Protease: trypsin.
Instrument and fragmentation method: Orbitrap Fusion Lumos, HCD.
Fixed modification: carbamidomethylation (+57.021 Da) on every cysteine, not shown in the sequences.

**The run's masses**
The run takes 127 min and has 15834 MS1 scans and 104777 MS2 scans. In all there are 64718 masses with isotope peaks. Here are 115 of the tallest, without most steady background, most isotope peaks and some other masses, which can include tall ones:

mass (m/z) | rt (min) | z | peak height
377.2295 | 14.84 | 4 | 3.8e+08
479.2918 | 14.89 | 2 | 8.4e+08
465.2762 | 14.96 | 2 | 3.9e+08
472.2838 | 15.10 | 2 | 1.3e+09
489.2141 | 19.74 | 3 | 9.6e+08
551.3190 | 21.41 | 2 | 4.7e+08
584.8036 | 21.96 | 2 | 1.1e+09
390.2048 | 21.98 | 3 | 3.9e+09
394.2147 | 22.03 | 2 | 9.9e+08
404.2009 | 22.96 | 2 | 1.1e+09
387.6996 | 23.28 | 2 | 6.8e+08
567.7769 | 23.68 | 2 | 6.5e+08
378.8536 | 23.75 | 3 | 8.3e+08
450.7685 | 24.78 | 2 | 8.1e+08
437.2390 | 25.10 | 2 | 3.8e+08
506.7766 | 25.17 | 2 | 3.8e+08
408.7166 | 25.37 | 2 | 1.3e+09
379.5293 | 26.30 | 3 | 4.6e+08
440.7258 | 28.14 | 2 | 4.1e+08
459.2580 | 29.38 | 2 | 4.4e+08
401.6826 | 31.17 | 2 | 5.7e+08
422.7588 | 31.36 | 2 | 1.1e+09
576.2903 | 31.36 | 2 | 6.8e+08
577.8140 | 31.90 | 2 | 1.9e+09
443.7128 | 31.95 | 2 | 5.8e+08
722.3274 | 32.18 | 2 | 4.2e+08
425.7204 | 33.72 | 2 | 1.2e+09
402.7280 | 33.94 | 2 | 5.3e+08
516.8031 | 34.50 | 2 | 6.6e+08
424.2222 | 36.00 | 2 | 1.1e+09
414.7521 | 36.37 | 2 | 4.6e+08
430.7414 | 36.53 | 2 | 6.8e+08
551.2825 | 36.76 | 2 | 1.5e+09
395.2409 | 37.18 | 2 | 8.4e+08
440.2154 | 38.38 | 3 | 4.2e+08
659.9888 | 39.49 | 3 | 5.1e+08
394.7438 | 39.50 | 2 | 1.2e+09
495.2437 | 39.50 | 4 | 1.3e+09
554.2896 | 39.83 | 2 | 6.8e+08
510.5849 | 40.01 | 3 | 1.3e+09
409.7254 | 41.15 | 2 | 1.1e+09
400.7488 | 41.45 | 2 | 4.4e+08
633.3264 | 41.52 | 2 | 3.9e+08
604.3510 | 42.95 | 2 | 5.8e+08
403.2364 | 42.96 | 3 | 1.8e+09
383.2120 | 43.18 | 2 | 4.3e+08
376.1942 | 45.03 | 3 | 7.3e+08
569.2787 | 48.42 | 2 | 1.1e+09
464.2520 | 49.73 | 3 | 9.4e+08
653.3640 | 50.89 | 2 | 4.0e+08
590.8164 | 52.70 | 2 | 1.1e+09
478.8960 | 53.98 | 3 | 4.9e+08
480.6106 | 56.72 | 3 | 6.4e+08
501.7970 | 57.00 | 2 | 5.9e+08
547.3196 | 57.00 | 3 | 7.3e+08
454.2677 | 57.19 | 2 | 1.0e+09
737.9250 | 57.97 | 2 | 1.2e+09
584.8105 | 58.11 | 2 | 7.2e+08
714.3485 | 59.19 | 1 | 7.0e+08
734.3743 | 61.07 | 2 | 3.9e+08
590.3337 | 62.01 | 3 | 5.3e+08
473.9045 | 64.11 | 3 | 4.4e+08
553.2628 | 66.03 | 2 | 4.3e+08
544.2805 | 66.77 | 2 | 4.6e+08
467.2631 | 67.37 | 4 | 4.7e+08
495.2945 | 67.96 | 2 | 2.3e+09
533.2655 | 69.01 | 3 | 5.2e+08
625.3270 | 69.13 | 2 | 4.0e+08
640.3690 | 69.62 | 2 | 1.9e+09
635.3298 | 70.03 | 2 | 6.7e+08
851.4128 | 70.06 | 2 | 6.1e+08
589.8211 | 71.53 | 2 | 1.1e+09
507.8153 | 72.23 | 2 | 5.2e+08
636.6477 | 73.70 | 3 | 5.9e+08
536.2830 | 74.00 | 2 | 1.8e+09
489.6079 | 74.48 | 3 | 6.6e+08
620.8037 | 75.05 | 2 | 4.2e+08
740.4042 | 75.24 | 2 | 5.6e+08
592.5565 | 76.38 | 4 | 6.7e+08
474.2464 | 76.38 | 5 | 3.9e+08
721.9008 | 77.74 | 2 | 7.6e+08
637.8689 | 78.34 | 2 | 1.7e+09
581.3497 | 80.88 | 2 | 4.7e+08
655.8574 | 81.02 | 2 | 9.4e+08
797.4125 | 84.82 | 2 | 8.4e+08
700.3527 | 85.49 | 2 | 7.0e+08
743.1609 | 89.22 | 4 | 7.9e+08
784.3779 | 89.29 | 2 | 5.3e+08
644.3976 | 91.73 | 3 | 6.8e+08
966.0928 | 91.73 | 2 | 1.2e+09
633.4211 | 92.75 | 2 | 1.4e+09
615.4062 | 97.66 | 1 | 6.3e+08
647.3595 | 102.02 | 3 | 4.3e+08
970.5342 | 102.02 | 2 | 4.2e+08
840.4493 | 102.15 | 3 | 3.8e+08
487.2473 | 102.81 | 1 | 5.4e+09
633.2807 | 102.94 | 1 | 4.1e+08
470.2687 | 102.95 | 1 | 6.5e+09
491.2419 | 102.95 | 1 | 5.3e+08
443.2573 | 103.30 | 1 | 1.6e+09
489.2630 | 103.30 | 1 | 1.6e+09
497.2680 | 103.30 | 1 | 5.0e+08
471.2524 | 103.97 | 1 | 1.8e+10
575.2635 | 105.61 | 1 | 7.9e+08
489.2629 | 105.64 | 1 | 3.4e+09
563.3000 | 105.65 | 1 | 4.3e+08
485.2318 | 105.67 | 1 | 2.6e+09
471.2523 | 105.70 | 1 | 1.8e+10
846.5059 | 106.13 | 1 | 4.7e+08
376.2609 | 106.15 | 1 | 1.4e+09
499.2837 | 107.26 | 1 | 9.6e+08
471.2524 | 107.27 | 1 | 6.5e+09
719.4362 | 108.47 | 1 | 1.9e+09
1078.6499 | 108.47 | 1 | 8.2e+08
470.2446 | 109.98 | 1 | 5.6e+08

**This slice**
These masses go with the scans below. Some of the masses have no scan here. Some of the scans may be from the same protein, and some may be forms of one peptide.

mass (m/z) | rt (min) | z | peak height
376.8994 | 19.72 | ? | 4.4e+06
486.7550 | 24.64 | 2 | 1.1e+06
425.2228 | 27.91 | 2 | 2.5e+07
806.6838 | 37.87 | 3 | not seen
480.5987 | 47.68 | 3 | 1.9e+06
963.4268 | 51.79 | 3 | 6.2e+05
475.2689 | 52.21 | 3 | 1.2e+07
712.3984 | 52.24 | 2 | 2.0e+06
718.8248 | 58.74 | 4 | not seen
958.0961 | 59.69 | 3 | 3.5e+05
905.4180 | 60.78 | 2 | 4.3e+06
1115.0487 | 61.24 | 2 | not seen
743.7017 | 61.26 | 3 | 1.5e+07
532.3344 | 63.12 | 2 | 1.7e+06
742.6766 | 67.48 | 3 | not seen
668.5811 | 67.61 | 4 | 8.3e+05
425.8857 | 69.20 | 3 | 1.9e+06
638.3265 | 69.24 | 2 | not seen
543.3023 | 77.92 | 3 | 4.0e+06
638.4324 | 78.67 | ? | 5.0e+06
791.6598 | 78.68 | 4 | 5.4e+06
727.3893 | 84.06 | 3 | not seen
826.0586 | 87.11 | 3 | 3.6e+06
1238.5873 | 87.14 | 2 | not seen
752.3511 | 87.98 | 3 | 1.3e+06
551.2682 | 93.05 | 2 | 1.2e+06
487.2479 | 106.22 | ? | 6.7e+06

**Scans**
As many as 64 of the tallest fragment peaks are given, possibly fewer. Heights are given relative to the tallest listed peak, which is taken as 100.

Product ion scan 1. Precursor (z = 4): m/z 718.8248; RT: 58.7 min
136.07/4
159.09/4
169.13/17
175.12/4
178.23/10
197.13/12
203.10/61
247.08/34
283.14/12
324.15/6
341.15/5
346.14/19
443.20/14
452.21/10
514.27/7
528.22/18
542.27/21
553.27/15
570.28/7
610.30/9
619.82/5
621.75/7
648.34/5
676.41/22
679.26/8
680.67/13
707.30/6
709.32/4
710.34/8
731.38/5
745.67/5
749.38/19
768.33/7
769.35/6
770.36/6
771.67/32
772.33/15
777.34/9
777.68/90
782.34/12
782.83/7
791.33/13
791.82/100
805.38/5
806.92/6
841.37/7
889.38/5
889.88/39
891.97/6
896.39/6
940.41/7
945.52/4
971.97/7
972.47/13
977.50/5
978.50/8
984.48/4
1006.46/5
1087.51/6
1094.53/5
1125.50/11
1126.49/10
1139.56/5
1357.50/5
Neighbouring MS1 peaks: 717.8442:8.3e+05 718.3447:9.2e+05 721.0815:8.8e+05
Top hit: MDVPVPPEQTPVPQDCYHGN(deam)GQSYR
ID confidence: high
Assigned peaks: y1 = 175.12 | y4 = 553.27 | y5 = 610.30 | y7 = 782.34 | y10++ = 621.75 | y11++ = 679.26 | y13++ = 791.82 | y13+++ = 528.22 | y15++ = 889.88 | y16++ = 940.41 | y20+++ = 777.68 | b2 = 247.08 | b3 = 346.14 | b4 = 443.20 | b5 = 542.27 | b10 = 1094.53 | a5 = 514.27 | int. VP-CO = 169.13 | int. VP = 197.13 | int. PPE = 324.15 | int. PQD = 341.15 | int. PPEQ = 452.21 | int. PVPPEQ = 648.34 | imm Y = 136.07

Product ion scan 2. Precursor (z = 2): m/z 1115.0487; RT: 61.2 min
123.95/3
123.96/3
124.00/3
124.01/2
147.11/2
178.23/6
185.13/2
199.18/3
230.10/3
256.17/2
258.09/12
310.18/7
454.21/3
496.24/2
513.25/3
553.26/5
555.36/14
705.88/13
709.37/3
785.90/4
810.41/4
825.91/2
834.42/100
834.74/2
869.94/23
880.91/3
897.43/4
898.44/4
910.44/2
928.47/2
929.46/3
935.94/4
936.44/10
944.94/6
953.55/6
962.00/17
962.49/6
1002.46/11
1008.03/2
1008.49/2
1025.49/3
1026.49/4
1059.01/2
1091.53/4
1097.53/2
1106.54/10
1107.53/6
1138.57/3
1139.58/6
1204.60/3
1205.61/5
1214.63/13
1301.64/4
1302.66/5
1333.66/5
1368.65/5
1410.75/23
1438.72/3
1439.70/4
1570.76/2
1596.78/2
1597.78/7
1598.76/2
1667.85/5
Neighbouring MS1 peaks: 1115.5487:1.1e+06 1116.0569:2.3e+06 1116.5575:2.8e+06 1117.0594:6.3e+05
Top hit: LIDQYGTHYLQSGSLGGEYK
ID confidence: very high
Assigned peaks: y1 = 147.11 | y2 = 310.18 | y4 = 496.24 | y5 = 553.26 | y8 = 810.41 | y9 = 897.43 | y10 = 1025.49 | y10++ = 513.25 | y11 = 1138.57 | y12 = 1301.64 | y13 = 1438.72 | y15 = 1596.78 | b9 = 1091.53 | b10 = 1204.60 | y17-NH3++ = 935.94 | b8-H2O = 910.44 | a2 = 199.18 | prec-NH3++ = 1106.54 | y9 13C = 898.44

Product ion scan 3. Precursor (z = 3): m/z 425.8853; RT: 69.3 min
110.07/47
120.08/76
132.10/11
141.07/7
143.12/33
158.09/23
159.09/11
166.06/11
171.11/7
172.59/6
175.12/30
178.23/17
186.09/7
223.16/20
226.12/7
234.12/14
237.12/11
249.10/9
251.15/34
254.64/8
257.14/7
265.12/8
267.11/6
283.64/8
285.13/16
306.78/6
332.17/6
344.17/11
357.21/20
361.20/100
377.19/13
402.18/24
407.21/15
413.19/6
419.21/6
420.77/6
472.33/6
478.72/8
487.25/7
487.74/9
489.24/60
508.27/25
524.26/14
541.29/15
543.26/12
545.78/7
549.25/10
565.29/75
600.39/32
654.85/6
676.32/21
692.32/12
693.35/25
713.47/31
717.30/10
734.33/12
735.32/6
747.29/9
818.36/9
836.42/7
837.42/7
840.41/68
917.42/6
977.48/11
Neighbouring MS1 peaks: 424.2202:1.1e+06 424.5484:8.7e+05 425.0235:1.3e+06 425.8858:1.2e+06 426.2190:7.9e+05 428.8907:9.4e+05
Top hit: NAIHFQGFWR
ID confidence: very high
Assigned peaks: y1 = 175.12 | y2 = 361.20 | y3 = 508.27 | y3++ = 254.64 | y4 = 565.29 | y5 = 693.35 | y6 = 840.41 | y7 = 977.48 | y7++ = 489.24 | y8++ = 545.78 | b2 = 186.09 | y2-NH3 = 344.17 | y2-NH3++ = 172.59 | y5-NH3 = 676.32 | b4-NH3 = 419.21 | b5-NH3++ = 283.64 | a2 = 158.09 | int. IH-CO = 223.16 | int. IH = 251.15 | int. HF-CO = 257.14 | int. HF = 285.13 | int. HFQ = 413.19 | imm H = 110.07 | imm F = 120.08 | imm W = 159.09

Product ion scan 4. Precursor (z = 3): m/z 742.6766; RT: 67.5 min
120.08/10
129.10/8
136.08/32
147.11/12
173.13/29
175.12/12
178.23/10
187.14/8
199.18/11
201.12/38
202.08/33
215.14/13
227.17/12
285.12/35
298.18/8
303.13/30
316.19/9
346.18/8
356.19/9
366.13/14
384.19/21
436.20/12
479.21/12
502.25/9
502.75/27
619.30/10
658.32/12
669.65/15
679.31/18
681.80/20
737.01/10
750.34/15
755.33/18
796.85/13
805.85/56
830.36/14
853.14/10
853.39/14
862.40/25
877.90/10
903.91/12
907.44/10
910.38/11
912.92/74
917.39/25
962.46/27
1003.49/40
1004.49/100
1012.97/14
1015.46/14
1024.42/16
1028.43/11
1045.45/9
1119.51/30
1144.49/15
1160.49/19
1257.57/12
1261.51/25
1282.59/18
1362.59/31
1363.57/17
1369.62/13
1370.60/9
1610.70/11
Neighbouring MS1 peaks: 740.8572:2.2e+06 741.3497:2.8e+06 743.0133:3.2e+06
Top hit: SNTVTITFTTDQSGDHMGWK
ID confidence: very high
Assigned peaks: y1 = 147.11 | y5 = 658.32 | y7 = 830.36 | y8 = 917.39 | y9 = 1045.45 | y10 = 1160.49 | y11 = 1261.51 | y12 = 1362.59 | y12++ = 681.80 | y13++ = 755.33 | y14 = 1610.70 | y14++ = 805.85 | y15++ = 862.40 | y16++ = 912.92 | y17++ = 962.46 | y18++ = 1012.97 | b2 = 202.08 | b3 = 303.13 | b16++ = 853.39 | y1-H2O = 129.10 | y9-NH3 = 1028.43 | y14-H2O++ = 796.85 | y16-H2O++ = 903.91 | b3-H2O = 285.12 | b4-H2O = 384.19 | b17-NH3++ = 910.38 | prec-NH3+++ = 737.01 | int. TV-CO = 173.13 | int. TI-CO = 187.14 | int. TV = 201.12 | int. TI = 215.14 | int. TIT-H2O = 298.18 | int. TIT = 316.19 | imm F = 120.08

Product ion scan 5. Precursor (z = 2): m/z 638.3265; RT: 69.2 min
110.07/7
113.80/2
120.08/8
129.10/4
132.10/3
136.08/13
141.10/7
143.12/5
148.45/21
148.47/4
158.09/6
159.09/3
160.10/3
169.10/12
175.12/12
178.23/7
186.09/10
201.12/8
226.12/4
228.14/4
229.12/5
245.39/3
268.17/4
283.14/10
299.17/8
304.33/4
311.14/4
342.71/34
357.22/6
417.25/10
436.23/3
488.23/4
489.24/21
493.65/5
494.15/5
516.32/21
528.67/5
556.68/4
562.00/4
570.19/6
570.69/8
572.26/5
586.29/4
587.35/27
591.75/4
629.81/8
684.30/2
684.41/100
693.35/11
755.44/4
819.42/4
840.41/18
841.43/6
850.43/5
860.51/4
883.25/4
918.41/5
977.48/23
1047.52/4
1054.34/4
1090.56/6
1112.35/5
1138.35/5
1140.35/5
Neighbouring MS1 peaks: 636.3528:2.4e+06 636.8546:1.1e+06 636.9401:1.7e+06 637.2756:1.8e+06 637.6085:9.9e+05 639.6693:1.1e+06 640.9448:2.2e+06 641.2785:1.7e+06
The same neutral mass as scan 3, in a different charge state and at about the same time. Recurring here: that scan's b2, y1, y5, y6, y7 and y7++.
Top hit: NAIHFQGFWR
ID confidence: very high
Assigned peaks: y1 = 175.12 | y5 = 693.35 | y6 = 840.41 | y7 = 977.48 | y7++ = 489.24 | y8 = 1090.56 | b2 = 186.09 | b3 = 299.17 | b4 = 436.23 | a2 = 158.09 | prec-NH3++ = 629.81 | imm H = 110.07 | imm F = 120.08 | imm W = 159.09

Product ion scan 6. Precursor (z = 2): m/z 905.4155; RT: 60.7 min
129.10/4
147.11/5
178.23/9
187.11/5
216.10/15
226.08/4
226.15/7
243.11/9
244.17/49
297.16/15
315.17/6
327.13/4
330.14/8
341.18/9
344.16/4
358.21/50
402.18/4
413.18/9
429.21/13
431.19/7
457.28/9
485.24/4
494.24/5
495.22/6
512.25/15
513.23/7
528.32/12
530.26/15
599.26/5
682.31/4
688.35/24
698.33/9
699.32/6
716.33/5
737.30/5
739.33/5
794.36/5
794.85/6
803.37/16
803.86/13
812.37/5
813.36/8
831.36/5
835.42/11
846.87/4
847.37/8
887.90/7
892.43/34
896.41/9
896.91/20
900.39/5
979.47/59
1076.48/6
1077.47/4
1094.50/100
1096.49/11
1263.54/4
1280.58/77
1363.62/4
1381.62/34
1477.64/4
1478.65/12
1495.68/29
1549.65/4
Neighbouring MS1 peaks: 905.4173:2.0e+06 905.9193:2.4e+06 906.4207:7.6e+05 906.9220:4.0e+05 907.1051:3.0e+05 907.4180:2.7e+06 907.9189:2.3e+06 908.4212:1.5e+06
Top hit: VSQNTWDSGFCAVNPK
ID confidence: very high
Assigned peaks: y1 = 147.11 | y2 = 244.17 | y3 = 358.21 | y4 = 457.28 | y5 = 528.32 | y6 = 688.35 | y7 = 835.42 | y8 = 892.43 | y9 = 979.47 | y10 = 1094.50 | y11 = 1280.58 | y12 = 1381.62 | y13 = 1495.68 | y14++ = 812.37 | b2 = 187.11 | b3 = 315.17 | b4 = 429.21 | b5 = 530.26 | b6 = 716.33 | b7 = 831.36 | y1-H2O = 129.10 | y2-H2O = 226.15 | y3-NH3 = 341.18 | y10-H2O = 1076.48 | y10-NH3 = 1077.47 | y11-NH3 = 1263.54 | y12-H2O = 1363.62 | y12-H2O++ = 682.31 | y13-H2O = 1477.64 | y13-NH3 = 1478.65 | y13-H2O++ = 739.33 | y14-H2O++ = 803.37 | y14-NH3++ = 803.86 | y15-H2O++ = 846.87 | y15-NH3++ = 847.37 | b3-H2O = 297.16 | b5-H2O = 512.25 | b5-NH3 = 513.23 | b6-H2O = 698.33 | b6-NH3 = 699.32 | b7-H2O = 813.36 | b8-H2O = 900.39 | b14-NH3 = 1549.65 | prec-H2O++ = 896.41 | prec-NH3++ = 896.91 | int. SQ = 216.10 | int. QN = 243.11 | int. SQN = 330.14 | int. QNT = 344.16 | int. NTW = 402.18 | int. SQNT = 431.19

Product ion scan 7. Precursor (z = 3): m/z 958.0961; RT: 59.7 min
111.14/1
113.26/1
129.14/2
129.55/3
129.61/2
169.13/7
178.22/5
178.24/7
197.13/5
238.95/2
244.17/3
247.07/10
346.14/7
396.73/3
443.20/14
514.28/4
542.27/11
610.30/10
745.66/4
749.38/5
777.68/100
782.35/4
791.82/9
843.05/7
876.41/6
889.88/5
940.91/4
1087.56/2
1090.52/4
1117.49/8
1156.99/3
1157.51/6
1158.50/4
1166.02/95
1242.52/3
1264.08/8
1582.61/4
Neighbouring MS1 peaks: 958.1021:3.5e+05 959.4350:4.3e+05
Same neutral mass as scan 1, in a different charge state. Recurring here: scan 1's b2, b3, b4, b5, y5, y7, y13++ and y15++.
Top hit: MDVPVPPEQTPVPQDCYHGN(deam)GQSYR
ID confidence: high
Assigned peaks: y5 = 610.30 | y7 = 782.35 | y10 = 1242.52 | y13 = 1582.61 | y13++ = 791.82 | y15++ = 889.88 | y19++ = 1117.49 | y20++ = 1166.02 | y22++ = 1264.08 | y22+++ = 843.05 | b2 = 247.07 | b3 = 346.14 | b4 = 443.20 | b5 = 542.27 | y20-H2O++ = 1156.99 | y20-NH3++ = 1157.51 | int. VP-CO = 169.13 | int. VP = 197.13

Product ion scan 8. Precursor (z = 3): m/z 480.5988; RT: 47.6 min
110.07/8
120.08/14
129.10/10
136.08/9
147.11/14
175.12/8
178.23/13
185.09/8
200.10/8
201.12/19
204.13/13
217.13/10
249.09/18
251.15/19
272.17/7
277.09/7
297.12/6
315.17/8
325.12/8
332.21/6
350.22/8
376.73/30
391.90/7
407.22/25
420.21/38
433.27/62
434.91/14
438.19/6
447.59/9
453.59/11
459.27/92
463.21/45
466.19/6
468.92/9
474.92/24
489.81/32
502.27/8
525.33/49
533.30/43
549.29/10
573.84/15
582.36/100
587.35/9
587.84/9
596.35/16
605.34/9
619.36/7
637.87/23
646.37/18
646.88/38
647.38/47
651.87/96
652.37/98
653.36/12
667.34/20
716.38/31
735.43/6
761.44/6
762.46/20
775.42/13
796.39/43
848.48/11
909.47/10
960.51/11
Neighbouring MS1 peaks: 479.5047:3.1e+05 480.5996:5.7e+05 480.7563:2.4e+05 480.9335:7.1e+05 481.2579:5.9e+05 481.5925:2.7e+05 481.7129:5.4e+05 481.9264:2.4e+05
Top hit: M(ox)ENALIRPINPR
ID confidence: very high
Assigned peaks: y1 = 175.12 | y2 = 272.17 | y5 = 596.35 | y6++ = 376.73 | y7++ = 433.27 | y8++ = 489.81 | y9++ = 525.33 | y10++ = 582.36 | y11++ = 646.88 | b2 = 277.09 | y6-NH3 = 735.43 | y10-NH3++ = 573.84 | y11-H2O++ = 637.87 | a2 = 249.09 | prec-CH4SO+++ = 459.27 | prec-NH3+++ = 474.92 | y11++ 13C = 647.38

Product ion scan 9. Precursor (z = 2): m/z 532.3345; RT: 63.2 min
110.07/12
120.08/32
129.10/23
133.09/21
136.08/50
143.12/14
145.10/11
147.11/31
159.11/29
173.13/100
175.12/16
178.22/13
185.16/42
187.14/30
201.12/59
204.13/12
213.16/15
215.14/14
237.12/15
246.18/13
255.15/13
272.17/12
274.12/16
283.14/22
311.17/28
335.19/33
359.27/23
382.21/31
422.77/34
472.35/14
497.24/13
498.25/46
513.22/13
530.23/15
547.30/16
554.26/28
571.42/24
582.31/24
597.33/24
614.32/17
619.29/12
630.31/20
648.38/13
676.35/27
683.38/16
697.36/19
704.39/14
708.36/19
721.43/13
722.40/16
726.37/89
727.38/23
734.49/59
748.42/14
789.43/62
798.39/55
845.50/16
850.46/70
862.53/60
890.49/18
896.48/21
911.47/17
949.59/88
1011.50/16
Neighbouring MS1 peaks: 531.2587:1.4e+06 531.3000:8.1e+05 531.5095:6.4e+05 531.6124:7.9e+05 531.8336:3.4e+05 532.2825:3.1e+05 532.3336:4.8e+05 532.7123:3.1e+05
Top hit: ISQYVLIVK via the M+1 peak
ID confidence: very high
Assigned peaks: y1 = 147.11 | y2 = 246.18 | y3 = 359.27 | y4 = 472.35 | y5 = 571.42 | y6 = 734.49 | y7 = 862.53 | y8 = 949.59 | b2 = 201.12 | b6 = 704.39 | y1-H2O = 129.10 | y7-NH3 = 845.50 | b3-H2O = 311.17 | a2 = 173.13 | imm Y = 136.08

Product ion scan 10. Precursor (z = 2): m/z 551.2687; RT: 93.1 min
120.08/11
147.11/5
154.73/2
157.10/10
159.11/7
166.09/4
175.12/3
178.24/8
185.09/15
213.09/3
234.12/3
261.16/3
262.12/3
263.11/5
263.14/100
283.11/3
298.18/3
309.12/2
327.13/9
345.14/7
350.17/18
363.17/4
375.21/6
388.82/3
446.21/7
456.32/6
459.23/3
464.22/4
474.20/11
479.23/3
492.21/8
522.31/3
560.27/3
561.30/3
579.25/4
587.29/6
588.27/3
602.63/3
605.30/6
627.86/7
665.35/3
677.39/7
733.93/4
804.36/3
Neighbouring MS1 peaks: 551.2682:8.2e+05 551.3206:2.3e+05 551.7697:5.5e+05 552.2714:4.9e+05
Top hit: ETNFIFSPF
ID confidence: very high
Assigned peaks: y1 = 166.09 | y2 = 263.14 | y3 = 350.17 | b3 = 345.14 | b4 = 492.21 | b5 = 605.30 | y4-H2O = 479.23 | b2-H2O = 213.09 | b3-H2O = 327.13 | b4-H2O = 474.20 | b5-H2O = 587.29 | b5-NH3 = 588.27 | a4 = 464.22 | int. SP-CO = 157.10 | int. SP = 185.09 | int. FI = 261.16 | int. NF = 262.12 | int. TNF = 363.17 | int. NFI = 375.21 | imm F = 120.08

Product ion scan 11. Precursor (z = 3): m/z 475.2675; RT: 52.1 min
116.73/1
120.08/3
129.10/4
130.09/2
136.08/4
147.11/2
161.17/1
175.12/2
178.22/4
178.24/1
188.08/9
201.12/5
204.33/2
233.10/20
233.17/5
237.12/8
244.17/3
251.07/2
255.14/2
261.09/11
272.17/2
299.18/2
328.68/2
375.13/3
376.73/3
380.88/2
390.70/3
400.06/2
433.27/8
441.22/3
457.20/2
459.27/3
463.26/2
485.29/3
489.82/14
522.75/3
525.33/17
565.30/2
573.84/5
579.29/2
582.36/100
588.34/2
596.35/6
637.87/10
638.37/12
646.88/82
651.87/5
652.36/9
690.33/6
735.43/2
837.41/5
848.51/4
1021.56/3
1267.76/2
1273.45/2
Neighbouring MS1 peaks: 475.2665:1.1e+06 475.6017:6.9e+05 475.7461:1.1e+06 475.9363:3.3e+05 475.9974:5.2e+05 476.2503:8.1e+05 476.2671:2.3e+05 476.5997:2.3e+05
Relative to scan 8, the neutral mass is about 15.99 Da lighter. The peaks in common include that scan's y2, y5, y6++, y7++, y8++, y9++, y10++ and y11++. Moved by the same mass: scan 8's b2 to 261.09.
Top hit: MENALIRPINPR
ID confidence: very high
Assigned peaks: y1 = 175.12 | y2 = 272.17 | y5 = 596.35 | y6++ = 376.73 | y7++ = 433.27 | y8++ = 489.82 | y9++ = 525.33 | y10++ = 582.36 | y11++ = 646.88 | b2 = 261.09 | b3 = 375.13 | b8++ = 463.26 | y2-NH3 = 255.14 | y6-NH3 = 735.43 | y7-NH3 = 848.51 | y10-NH3++ = 573.84 | y11-H2O++ = 637.87 | y11-NH3++ = 638.37 | b9-NH3 = 1021.56 | a2 = 233.10

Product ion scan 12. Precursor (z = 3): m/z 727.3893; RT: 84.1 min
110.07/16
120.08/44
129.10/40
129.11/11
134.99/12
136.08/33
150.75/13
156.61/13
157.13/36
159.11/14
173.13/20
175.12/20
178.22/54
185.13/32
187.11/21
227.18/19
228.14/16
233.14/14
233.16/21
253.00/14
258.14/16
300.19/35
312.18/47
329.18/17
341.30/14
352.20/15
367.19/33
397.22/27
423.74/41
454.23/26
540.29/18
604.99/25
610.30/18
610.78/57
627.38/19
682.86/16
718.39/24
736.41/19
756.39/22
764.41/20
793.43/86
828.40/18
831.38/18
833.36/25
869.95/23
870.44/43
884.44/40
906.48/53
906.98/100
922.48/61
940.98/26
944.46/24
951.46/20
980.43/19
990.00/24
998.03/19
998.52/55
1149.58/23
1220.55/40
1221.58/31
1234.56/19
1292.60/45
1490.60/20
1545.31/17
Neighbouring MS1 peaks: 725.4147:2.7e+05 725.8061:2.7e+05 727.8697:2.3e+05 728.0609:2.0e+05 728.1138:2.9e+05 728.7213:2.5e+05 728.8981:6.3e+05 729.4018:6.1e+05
Top hit: LASGINLFTNNLEGPVLDHR
ID confidence: very high
Assigned peaks: y1 = 175.12 | y2 = 312.18 | y4 = 540.29 | y6 = 736.41 | y7 = 793.43 | y7++ = 397.22 | y8 = 922.48 | y10 = 1149.58 | y12++ = 682.86 | y13++ = 756.39 | y15++ = 869.95 | y18++ = 998.52 | b2 = 185.13 | b4 = 329.18 | y18-NH3++ = 990.00 | a2 = 157.13 | int. SGI = 258.14 | imm H = 110.07 | imm F = 120.08

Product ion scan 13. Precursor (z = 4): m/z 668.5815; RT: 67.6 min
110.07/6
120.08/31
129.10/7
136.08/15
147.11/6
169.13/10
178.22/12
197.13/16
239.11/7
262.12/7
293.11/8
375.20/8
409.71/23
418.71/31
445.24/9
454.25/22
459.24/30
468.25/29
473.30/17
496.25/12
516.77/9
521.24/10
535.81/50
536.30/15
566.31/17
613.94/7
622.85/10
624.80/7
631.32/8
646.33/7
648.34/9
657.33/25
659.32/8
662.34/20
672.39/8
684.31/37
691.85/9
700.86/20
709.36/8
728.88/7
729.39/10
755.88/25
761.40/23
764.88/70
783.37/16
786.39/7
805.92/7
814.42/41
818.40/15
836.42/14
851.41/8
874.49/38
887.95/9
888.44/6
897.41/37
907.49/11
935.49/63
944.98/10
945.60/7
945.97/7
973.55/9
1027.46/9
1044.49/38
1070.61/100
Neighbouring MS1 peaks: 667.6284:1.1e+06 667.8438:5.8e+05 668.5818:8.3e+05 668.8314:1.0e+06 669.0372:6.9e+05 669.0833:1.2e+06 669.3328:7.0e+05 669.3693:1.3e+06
Top hit: HTSGIYSIRPSNSQVFNVYCDVK
ID confidence: very high
Assigned peaks: y1 = 147.11 | y4 = 521.24 | y5 = 684.31 | y6 = 783.37 | y7 = 897.41 | y8 = 1044.49 | b2 = 239.11 | b5 = 496.25 | b6 = 659.32 | b12++ = 657.33 | b13++ = 700.86 | b14++ = 764.88 | b15++ = 814.42 | b16++ = 887.95 | b17++ = 944.98 | y1-H2O = 129.10 | y8-NH3 = 1027.46 | b12-H2O++ = 648.34 | b13-H2O++ = 691.85 | b14-H2O++ = 755.88 | imm H = 110.07 | imm F = 120.08 | imm Y = 136.08
Probable second peptide in the scan: HRWPATSVPVIVIEGESK (3+, m/z 669.04): y6 = 662.34 | y7 = 761.40 | b7 = 836.42 | y8 = 874.49 | b8 = 935.49 | y9 = 973.55 | y10 = 1070.61

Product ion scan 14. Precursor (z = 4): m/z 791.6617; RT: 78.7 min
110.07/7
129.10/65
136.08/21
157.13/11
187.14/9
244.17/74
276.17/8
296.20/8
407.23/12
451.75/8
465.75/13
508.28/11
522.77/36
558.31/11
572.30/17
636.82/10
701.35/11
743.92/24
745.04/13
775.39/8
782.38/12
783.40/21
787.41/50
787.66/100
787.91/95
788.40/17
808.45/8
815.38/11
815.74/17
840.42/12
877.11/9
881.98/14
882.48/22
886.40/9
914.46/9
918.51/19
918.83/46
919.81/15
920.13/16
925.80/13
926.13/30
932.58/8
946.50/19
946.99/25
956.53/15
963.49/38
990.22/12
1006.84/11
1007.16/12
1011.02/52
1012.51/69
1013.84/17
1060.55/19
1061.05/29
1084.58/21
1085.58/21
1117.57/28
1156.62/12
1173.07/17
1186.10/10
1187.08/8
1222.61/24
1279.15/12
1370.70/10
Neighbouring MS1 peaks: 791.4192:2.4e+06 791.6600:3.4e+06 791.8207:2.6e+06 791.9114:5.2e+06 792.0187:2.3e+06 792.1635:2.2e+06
Top hit: KFIEQFHNVEEFEARPDDLVIVTYPK
ID confidence: very high
Assigned peaks: y2 = 244.17 | y3 = 407.23 | y4 = 508.28 | y8 = 932.58 | y13++ = 743.92 | y14++ = 808.45 | y15++ = 881.98 | y16++ = 946.50 | y17++ = 1011.02 | y18++ = 1060.55 | y19++ = 1117.57 | y20++ = 1186.10 | y23+++ = 925.80 | y24+++ = 963.49 | y25+++ = 1012.51 | b2 = 276.17 | b7++ = 465.75 | b8++ = 522.77 | b9++ = 572.30 | b10++ = 636.82 | b11++ = 701.35 | b19++ = 1173.07 | b19+++ = 782.38 | b20++ = 1222.61 | b21++ = 1279.15 | b23+++ = 919.81 | y1-H2O = 129.10 | b23-NH3++ = 1370.70 | prec-NH3++++ = 787.41 | imm H = 110.07 | imm Y = 136.08 | prec-NH3++++ 13C = 787.66 | prec-NH3++++ 13C2 = 787.91 | y15++ 13C = 882.48 | y23+++ 13C = 926.13 | y16++ 13C = 946.99 | y18++ 13C = 1061.05

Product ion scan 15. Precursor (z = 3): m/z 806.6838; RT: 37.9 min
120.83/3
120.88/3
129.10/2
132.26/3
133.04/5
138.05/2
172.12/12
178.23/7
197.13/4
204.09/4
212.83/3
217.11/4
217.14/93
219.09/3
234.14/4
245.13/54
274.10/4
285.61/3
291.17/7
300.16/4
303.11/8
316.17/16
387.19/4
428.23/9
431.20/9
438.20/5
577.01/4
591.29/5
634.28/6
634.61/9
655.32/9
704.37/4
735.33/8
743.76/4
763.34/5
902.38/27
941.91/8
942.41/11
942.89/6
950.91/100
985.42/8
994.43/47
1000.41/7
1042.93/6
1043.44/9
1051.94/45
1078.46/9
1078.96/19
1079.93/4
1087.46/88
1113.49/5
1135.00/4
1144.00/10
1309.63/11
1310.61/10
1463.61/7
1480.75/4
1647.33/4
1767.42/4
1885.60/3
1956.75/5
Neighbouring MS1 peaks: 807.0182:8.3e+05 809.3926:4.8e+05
Top hit: MLADSPPQDHSCCSGALYHGSK
ID confidence: very high
Assigned peaks: y2 = 234.14 | y3 = 291.17 | y4 = 428.23 | y5 = 591.29 | y6 = 704.37 | y13 = 1463.61 | y16++ = 902.38 | y17++ = 950.91 | y18++ = 994.43 | y19++ = 1051.94 | y20++ = 1087.46 | y21++ = 1144.00 | b2 = 245.13 | b3 = 316.17 | b4 = 431.20 | y1-H2O = 129.10 | y17-H2O++ = 941.91 | y18-H2O++ = 985.42 | y19-H2O++ = 1042.93 | y20-H2O++ = 1078.46 | y20-NH3++ = 1078.96 | y21-H2O++ = 1135.00 | a2 = 217.14 | int. ADS = 274.10 | int. LAD = 300.16 | int. LADS = 387.19 | int. PPQD = 438.20 | imm C(cam) = 133.04 | y17-H2O++ 13C = 942.41

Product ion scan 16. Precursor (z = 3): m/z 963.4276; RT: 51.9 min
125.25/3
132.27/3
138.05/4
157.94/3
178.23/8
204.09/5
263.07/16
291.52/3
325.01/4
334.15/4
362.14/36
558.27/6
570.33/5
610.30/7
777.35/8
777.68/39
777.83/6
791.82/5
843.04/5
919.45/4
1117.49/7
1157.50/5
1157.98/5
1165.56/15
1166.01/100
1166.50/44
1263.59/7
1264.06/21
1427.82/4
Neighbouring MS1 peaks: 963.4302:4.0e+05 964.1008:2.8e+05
Relative to scan 1, the neutral mass is about 15.99 Da heavier. The peaks in common include that scan's y5 and y13++. Shifted by that mass: that scan's b2 to 263.07, b3 to 362.14, b5 to 558.27.
Top hit: M(ox)DVPVPPEQTPVPQDCYHGN(deam)GQSYR
ID confidence: high
Assigned peaks: y5 = 610.30 | y13++ = 791.82 | y19++ = 1117.49 | y20++ = 1166.01 | y22++ = 1264.06 | b2 = 263.07 | b3 = 362.14 | b5 = 558.27 | y20-NH3++ = 1157.50

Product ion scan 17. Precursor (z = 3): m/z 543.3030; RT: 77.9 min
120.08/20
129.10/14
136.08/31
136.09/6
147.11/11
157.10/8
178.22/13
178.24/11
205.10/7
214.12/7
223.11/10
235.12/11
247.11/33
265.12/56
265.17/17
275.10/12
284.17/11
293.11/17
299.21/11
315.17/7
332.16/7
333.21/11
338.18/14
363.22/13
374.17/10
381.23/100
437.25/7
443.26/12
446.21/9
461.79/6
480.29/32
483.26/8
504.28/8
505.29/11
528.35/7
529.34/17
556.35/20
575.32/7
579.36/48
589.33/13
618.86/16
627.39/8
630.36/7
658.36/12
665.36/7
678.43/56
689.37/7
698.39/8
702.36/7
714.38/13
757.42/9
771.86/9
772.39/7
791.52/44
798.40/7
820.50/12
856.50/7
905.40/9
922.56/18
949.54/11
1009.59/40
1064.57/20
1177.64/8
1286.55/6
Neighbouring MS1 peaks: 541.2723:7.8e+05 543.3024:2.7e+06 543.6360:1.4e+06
Top hit: EYVGGISMLVVVPHK
ID confidence: very high
Assigned peaks: y1 = 147.11 | y2 = 284.17 | y3 = 381.23 | y4 = 480.29 | y5 = 579.36 | y6 = 678.43 | y7 = 791.52 | y8 = 922.56 | y8++ = 461.79 | y9 = 1009.59 | y12++ = 618.86 | b2 = 293.11 | y1-H2O = 129.10 | y3-H2O = 363.22 | b2-H2O = 275.10 | b3-H2O = 374.17 | a2 = 265.12 | int. VG = 157.10 | int. VGG = 214.12 | int. PH = 235.12 | int. GGIS = 315.17 | int. ISM = 332.16 | imm Y = 136.08

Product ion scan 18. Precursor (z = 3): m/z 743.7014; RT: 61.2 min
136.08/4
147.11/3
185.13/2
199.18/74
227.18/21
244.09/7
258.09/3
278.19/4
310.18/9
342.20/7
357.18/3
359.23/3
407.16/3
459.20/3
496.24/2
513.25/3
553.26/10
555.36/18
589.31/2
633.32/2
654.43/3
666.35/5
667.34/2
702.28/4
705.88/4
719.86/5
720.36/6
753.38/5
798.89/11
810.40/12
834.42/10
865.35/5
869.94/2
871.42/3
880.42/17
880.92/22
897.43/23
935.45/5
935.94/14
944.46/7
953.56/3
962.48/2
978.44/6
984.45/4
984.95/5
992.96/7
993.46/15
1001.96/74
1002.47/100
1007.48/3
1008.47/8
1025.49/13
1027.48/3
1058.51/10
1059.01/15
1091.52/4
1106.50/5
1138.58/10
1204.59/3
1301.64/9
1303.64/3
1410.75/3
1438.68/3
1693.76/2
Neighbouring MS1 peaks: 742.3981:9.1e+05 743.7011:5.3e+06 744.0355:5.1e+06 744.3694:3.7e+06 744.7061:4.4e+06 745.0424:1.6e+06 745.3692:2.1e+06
Same neutral mass as scan 2, in a different charge state and at about the same time. The peaks in common include scan 2's y4, y5, y8, y9, y10, y10++, y11 and y12.
Top hit: LIDQYGTHYLQSGSLGGEYK
ID confidence: very high
Assigned peaks: y1 = 147.11 | y2 = 310.18 | y4 = 496.24 | y5 = 553.26 | y6 = 666.35 | y7 = 753.38 | y8 = 810.40 | y9 = 897.43 | y10 = 1025.49 | y10++ = 513.25 | y11 = 1138.58 | y12 = 1301.64 | y13 = 1438.68 | y13++ = 719.86 | y15++ = 798.89 | y16++ = 880.42 | y17++ = 944.46 | y18++ = 1001.96 | y19++ = 1058.51 | b2 = 227.18 | b3 = 342.20 | b5 = 633.32 | b9 = 1091.52 | b10 = 1204.59 | y10-H2O = 1007.48 | y10-NH3 = 1008.47 | y16-H2O++ = 871.42 | y17-H2O++ = 935.45 | y17-NH3++ = 935.94 | y18-H2O++ = 992.96 | y18-NH3++ = 993.46 | a2 = 199.18 | int. DQ = 244.09 | int. IDQ = 357.18 | int. DQY = 407.16 | int. YGTH = 459.20 | imm Y = 136.08 | y13++ 13C = 720.36 | y16++ 13C = 880.92 | y18++ 13C = 1002.47 | y19++ 13C = 1059.01

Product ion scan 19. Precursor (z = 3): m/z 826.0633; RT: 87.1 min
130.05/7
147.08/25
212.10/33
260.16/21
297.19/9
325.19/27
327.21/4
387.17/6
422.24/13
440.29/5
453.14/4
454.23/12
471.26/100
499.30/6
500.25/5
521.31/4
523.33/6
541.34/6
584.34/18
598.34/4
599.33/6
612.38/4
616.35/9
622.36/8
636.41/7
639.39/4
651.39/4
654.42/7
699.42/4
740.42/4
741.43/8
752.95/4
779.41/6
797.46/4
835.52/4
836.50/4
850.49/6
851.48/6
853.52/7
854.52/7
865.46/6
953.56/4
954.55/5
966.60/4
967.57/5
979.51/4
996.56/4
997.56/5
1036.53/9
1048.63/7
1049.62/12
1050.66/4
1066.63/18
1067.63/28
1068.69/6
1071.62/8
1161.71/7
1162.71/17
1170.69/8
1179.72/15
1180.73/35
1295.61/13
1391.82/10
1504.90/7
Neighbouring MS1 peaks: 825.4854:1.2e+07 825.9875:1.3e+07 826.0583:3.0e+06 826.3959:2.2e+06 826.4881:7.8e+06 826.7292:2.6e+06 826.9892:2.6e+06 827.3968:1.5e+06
Top hit: QQFLVYCEIDGSGNGWTVFQK
ID confidence: high
Assigned peaks: y3 = 422.24 | y4 = 521.31 | y5 = 622.36 | y7 = 865.46 | y8 = 979.51 | y9 = 1036.53 | y12 = 1295.61 | b5 = 616.35 | b6 = 779.41 | b3-NH3 = 387.17 | b4-NH3 = 500.25 | b5-H2O = 598.34 | b5-NH3 = 599.33

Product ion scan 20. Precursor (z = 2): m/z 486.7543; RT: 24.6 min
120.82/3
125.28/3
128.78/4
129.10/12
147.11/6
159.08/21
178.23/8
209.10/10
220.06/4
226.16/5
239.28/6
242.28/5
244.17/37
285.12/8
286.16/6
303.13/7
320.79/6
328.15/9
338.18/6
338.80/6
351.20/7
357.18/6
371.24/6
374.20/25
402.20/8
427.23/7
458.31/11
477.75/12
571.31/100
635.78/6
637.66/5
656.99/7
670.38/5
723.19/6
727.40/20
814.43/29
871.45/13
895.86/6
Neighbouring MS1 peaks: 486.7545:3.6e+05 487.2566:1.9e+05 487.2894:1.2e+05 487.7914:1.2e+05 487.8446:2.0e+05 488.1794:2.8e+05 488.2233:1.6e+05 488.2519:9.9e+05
Top hit: TGSGVPTEPK
ID confidence: very high
Assigned peaks: y1 = 147.11 | y2 = 244.17 | y5 = 571.31 | y5++ = 286.16 | y6 = 670.38 | y7 = 727.40 | y8 = 814.43 | y9 = 871.45 | b2 = 159.08 | b4 = 303.13 | b5 = 402.20 | y1-H2O = 129.10 | y2-H2O = 226.16 | y9-H2O++ = 427.23 | b4-H2O = 285.12 | a5 = 374.20 | prec-H2O++ = 477.75 | int. PTE = 328.15

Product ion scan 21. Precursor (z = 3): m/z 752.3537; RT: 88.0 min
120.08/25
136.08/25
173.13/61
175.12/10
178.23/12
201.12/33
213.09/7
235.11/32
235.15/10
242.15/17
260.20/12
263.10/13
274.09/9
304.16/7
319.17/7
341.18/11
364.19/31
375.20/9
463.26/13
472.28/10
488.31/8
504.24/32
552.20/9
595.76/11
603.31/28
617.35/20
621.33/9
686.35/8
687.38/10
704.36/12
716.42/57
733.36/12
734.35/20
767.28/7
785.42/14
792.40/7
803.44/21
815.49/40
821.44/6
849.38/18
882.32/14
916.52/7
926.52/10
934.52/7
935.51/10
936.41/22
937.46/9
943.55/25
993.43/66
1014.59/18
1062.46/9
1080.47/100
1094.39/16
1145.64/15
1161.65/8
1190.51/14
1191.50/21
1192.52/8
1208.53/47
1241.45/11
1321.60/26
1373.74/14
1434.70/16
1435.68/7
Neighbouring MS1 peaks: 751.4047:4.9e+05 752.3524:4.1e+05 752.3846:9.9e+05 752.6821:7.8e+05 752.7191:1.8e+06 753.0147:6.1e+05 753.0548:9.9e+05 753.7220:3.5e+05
Top hit: DFSDSSQDPDFAQVVELDLK
ID confidence: very high
Assigned peaks: y2 = 260.20 | y4 = 488.31 | y5 = 617.35 | y6 = 716.42 | y7 = 815.49 | y8 = 943.55 | y8++ = 472.28 | y9 = 1014.59 | y10 = 1161.65 | y12 = 1373.74 | y12++ = 687.38 | b2 = 263.10 | b5 = 552.20 | b7 = 767.28 | b8 = 882.32 | b10 = 1094.39 | b11 = 1241.45 | y8-NH3 = 926.52 | y8-H2O++ = 463.26 | a2 = 235.11 | imm F = 120.08
Probable second peptide in the scan: SIYVSATVILQSGSDMVEAER (3+, m/z 752.39): y1 = 175.12 | b2 = 201.12 | y2 = 304.16 | b3 = 364.19 | y3 = 375.20 | y4 = 504.24 | y5 = 603.31 | b6 = 621.33 | y7 = 849.38 | b9 = 934.52 | y8 = 936.41 | y9 = 993.43 | y10 = 1080.47 | y11 = 1208.53 | y13 = 1434.70

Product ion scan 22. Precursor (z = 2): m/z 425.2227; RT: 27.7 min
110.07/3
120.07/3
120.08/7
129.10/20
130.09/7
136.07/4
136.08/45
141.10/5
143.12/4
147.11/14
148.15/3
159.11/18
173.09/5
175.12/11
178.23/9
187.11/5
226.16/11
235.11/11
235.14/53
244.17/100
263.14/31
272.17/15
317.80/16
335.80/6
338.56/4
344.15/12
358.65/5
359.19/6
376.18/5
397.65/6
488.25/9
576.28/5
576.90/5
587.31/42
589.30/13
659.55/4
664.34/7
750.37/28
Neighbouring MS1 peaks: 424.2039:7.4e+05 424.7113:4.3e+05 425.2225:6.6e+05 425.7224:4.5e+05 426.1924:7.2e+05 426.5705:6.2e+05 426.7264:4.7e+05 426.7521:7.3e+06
Top hit: VYDIPDK
ID confidence: moderate
Alternative assignments: VYDIDPK (very low)
Assigned peaks, taking the likeliest candidate: y1 = 147.11 | y3 = 359.19 | y5 = 587.31 | y6 = 750.37 | b2 = 263.14 | y1-H2O = 129.10 | y1-NH3 = 130.09 | a2 = 235.14 | imm Y = 136.08

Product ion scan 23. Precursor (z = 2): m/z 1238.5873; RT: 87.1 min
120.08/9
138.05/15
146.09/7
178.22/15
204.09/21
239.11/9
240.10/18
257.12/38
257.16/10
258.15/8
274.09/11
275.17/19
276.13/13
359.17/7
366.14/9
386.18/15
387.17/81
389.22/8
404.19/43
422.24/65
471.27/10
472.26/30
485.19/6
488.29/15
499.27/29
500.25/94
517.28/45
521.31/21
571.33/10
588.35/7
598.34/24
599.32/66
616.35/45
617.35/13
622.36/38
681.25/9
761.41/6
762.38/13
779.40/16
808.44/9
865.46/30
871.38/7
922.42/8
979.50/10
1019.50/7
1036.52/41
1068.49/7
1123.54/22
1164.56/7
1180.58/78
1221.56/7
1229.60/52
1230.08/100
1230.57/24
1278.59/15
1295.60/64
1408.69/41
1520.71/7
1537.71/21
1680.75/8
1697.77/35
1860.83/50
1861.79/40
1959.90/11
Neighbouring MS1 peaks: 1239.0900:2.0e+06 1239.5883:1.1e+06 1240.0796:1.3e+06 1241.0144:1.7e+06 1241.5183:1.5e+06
Same neutral mass as scan 19, in a different charge state and at about the same time. Recurring here: scan 19's b6, y3, y4, y5, y7, y8, y9 and y12.
Top hit: QQFLVYCEIDGSGNGWTVFQK
ID confidence: very high
Assigned peaks: y2 = 275.17 | y3 = 422.24 | y4 = 521.31 | y5 = 622.36 | y6 = 808.44 | y7 = 865.46 | y8 = 979.50 | y9 = 1036.52 | y10 = 1123.54 | y11 = 1180.58 | y12 = 1295.60 | y13 = 1408.69 | y14 = 1537.71 | y15 = 1697.77 | y16 = 1860.83 | y17 = 1959.90 | b2 = 257.12 | b3 = 404.19 | b4 = 517.28 | b5 = 616.35 | b6 = 779.40 | b8 = 1068.49 | y2-NH3 = 258.15 | y9-NH3 = 1019.50 | y14-NH3 = 1520.71 | y15-NH3 = 1680.75 | b2-H2O = 239.11 | b2-NH3 = 240.10 | b3-H2O = 386.18 | b3-NH3 = 387.17 | b4-H2O = 499.27 | b4-NH3 = 500.25 | b5-H2O = 598.34 | b5-NH3 = 599.32 | b6-H2O = 761.41 | b6-NH3 = 762.38 | b7-NH3 = 922.42 | b9-NH3 = 1164.56 | b10-H2O = 1278.59 | a5 = 588.35 | prec-H2O++ = 1229.60 | prec-NH3++ = 1230.08 | int. QF = 276.13 | int. QFLV = 488.29 | imm F = 120.08

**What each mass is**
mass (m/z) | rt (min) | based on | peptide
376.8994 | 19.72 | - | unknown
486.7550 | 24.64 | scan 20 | TGSGVPTEPK
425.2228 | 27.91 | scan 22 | VYDIPDK (uncertain)
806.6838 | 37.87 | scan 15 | MLADSPPQDHSCCSGALYHGSK
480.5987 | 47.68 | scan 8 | M(ox)ENALIRPINPR
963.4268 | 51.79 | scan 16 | M(ox)DVPVPPEQTPVPQDCYHGN(deam)GQSYR
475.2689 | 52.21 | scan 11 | MENALIRPINPR
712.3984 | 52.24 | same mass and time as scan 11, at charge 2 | MENALIRPINPR
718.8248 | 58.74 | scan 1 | MDVPVPPEQTPVPQDCYHGN(deam)GQSYR
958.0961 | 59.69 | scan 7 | MDVPVPPEQTPVPQDCYHGN(deam)GQSYR
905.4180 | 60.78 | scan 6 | VSQNTWDSGFCAVNPK
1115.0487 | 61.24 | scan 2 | LIDQYGTHYLQSGSLGGEYK
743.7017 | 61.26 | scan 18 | LIDQYGTHYLQSGSLGGEYK
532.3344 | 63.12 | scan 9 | ISQYVLIVK via the M+1 peak
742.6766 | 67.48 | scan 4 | SNTVTITFTTDQSGDHMGWK
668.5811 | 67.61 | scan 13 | HTSGIYSIRPSNSQVFNVYCDVK
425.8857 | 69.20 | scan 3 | NAIHFQGFWR
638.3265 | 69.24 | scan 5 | NAIHFQGFWR
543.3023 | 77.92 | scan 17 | EYVGGISMLVVVPHK
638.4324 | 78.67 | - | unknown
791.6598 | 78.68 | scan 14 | KFIEQFHNVEEFEARPDDLVIVTYPK
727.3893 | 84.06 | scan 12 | LASGINLFTNNLEGPVLDHR
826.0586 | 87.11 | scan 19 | QQFLVYCEIDGSGNGWTVFQK
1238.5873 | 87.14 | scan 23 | QQFLVYCEIDGSGNGWTVFQK
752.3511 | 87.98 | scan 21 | DFSDSSQDPDFAQVVELDLK
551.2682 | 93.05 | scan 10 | ETNFIFSPF
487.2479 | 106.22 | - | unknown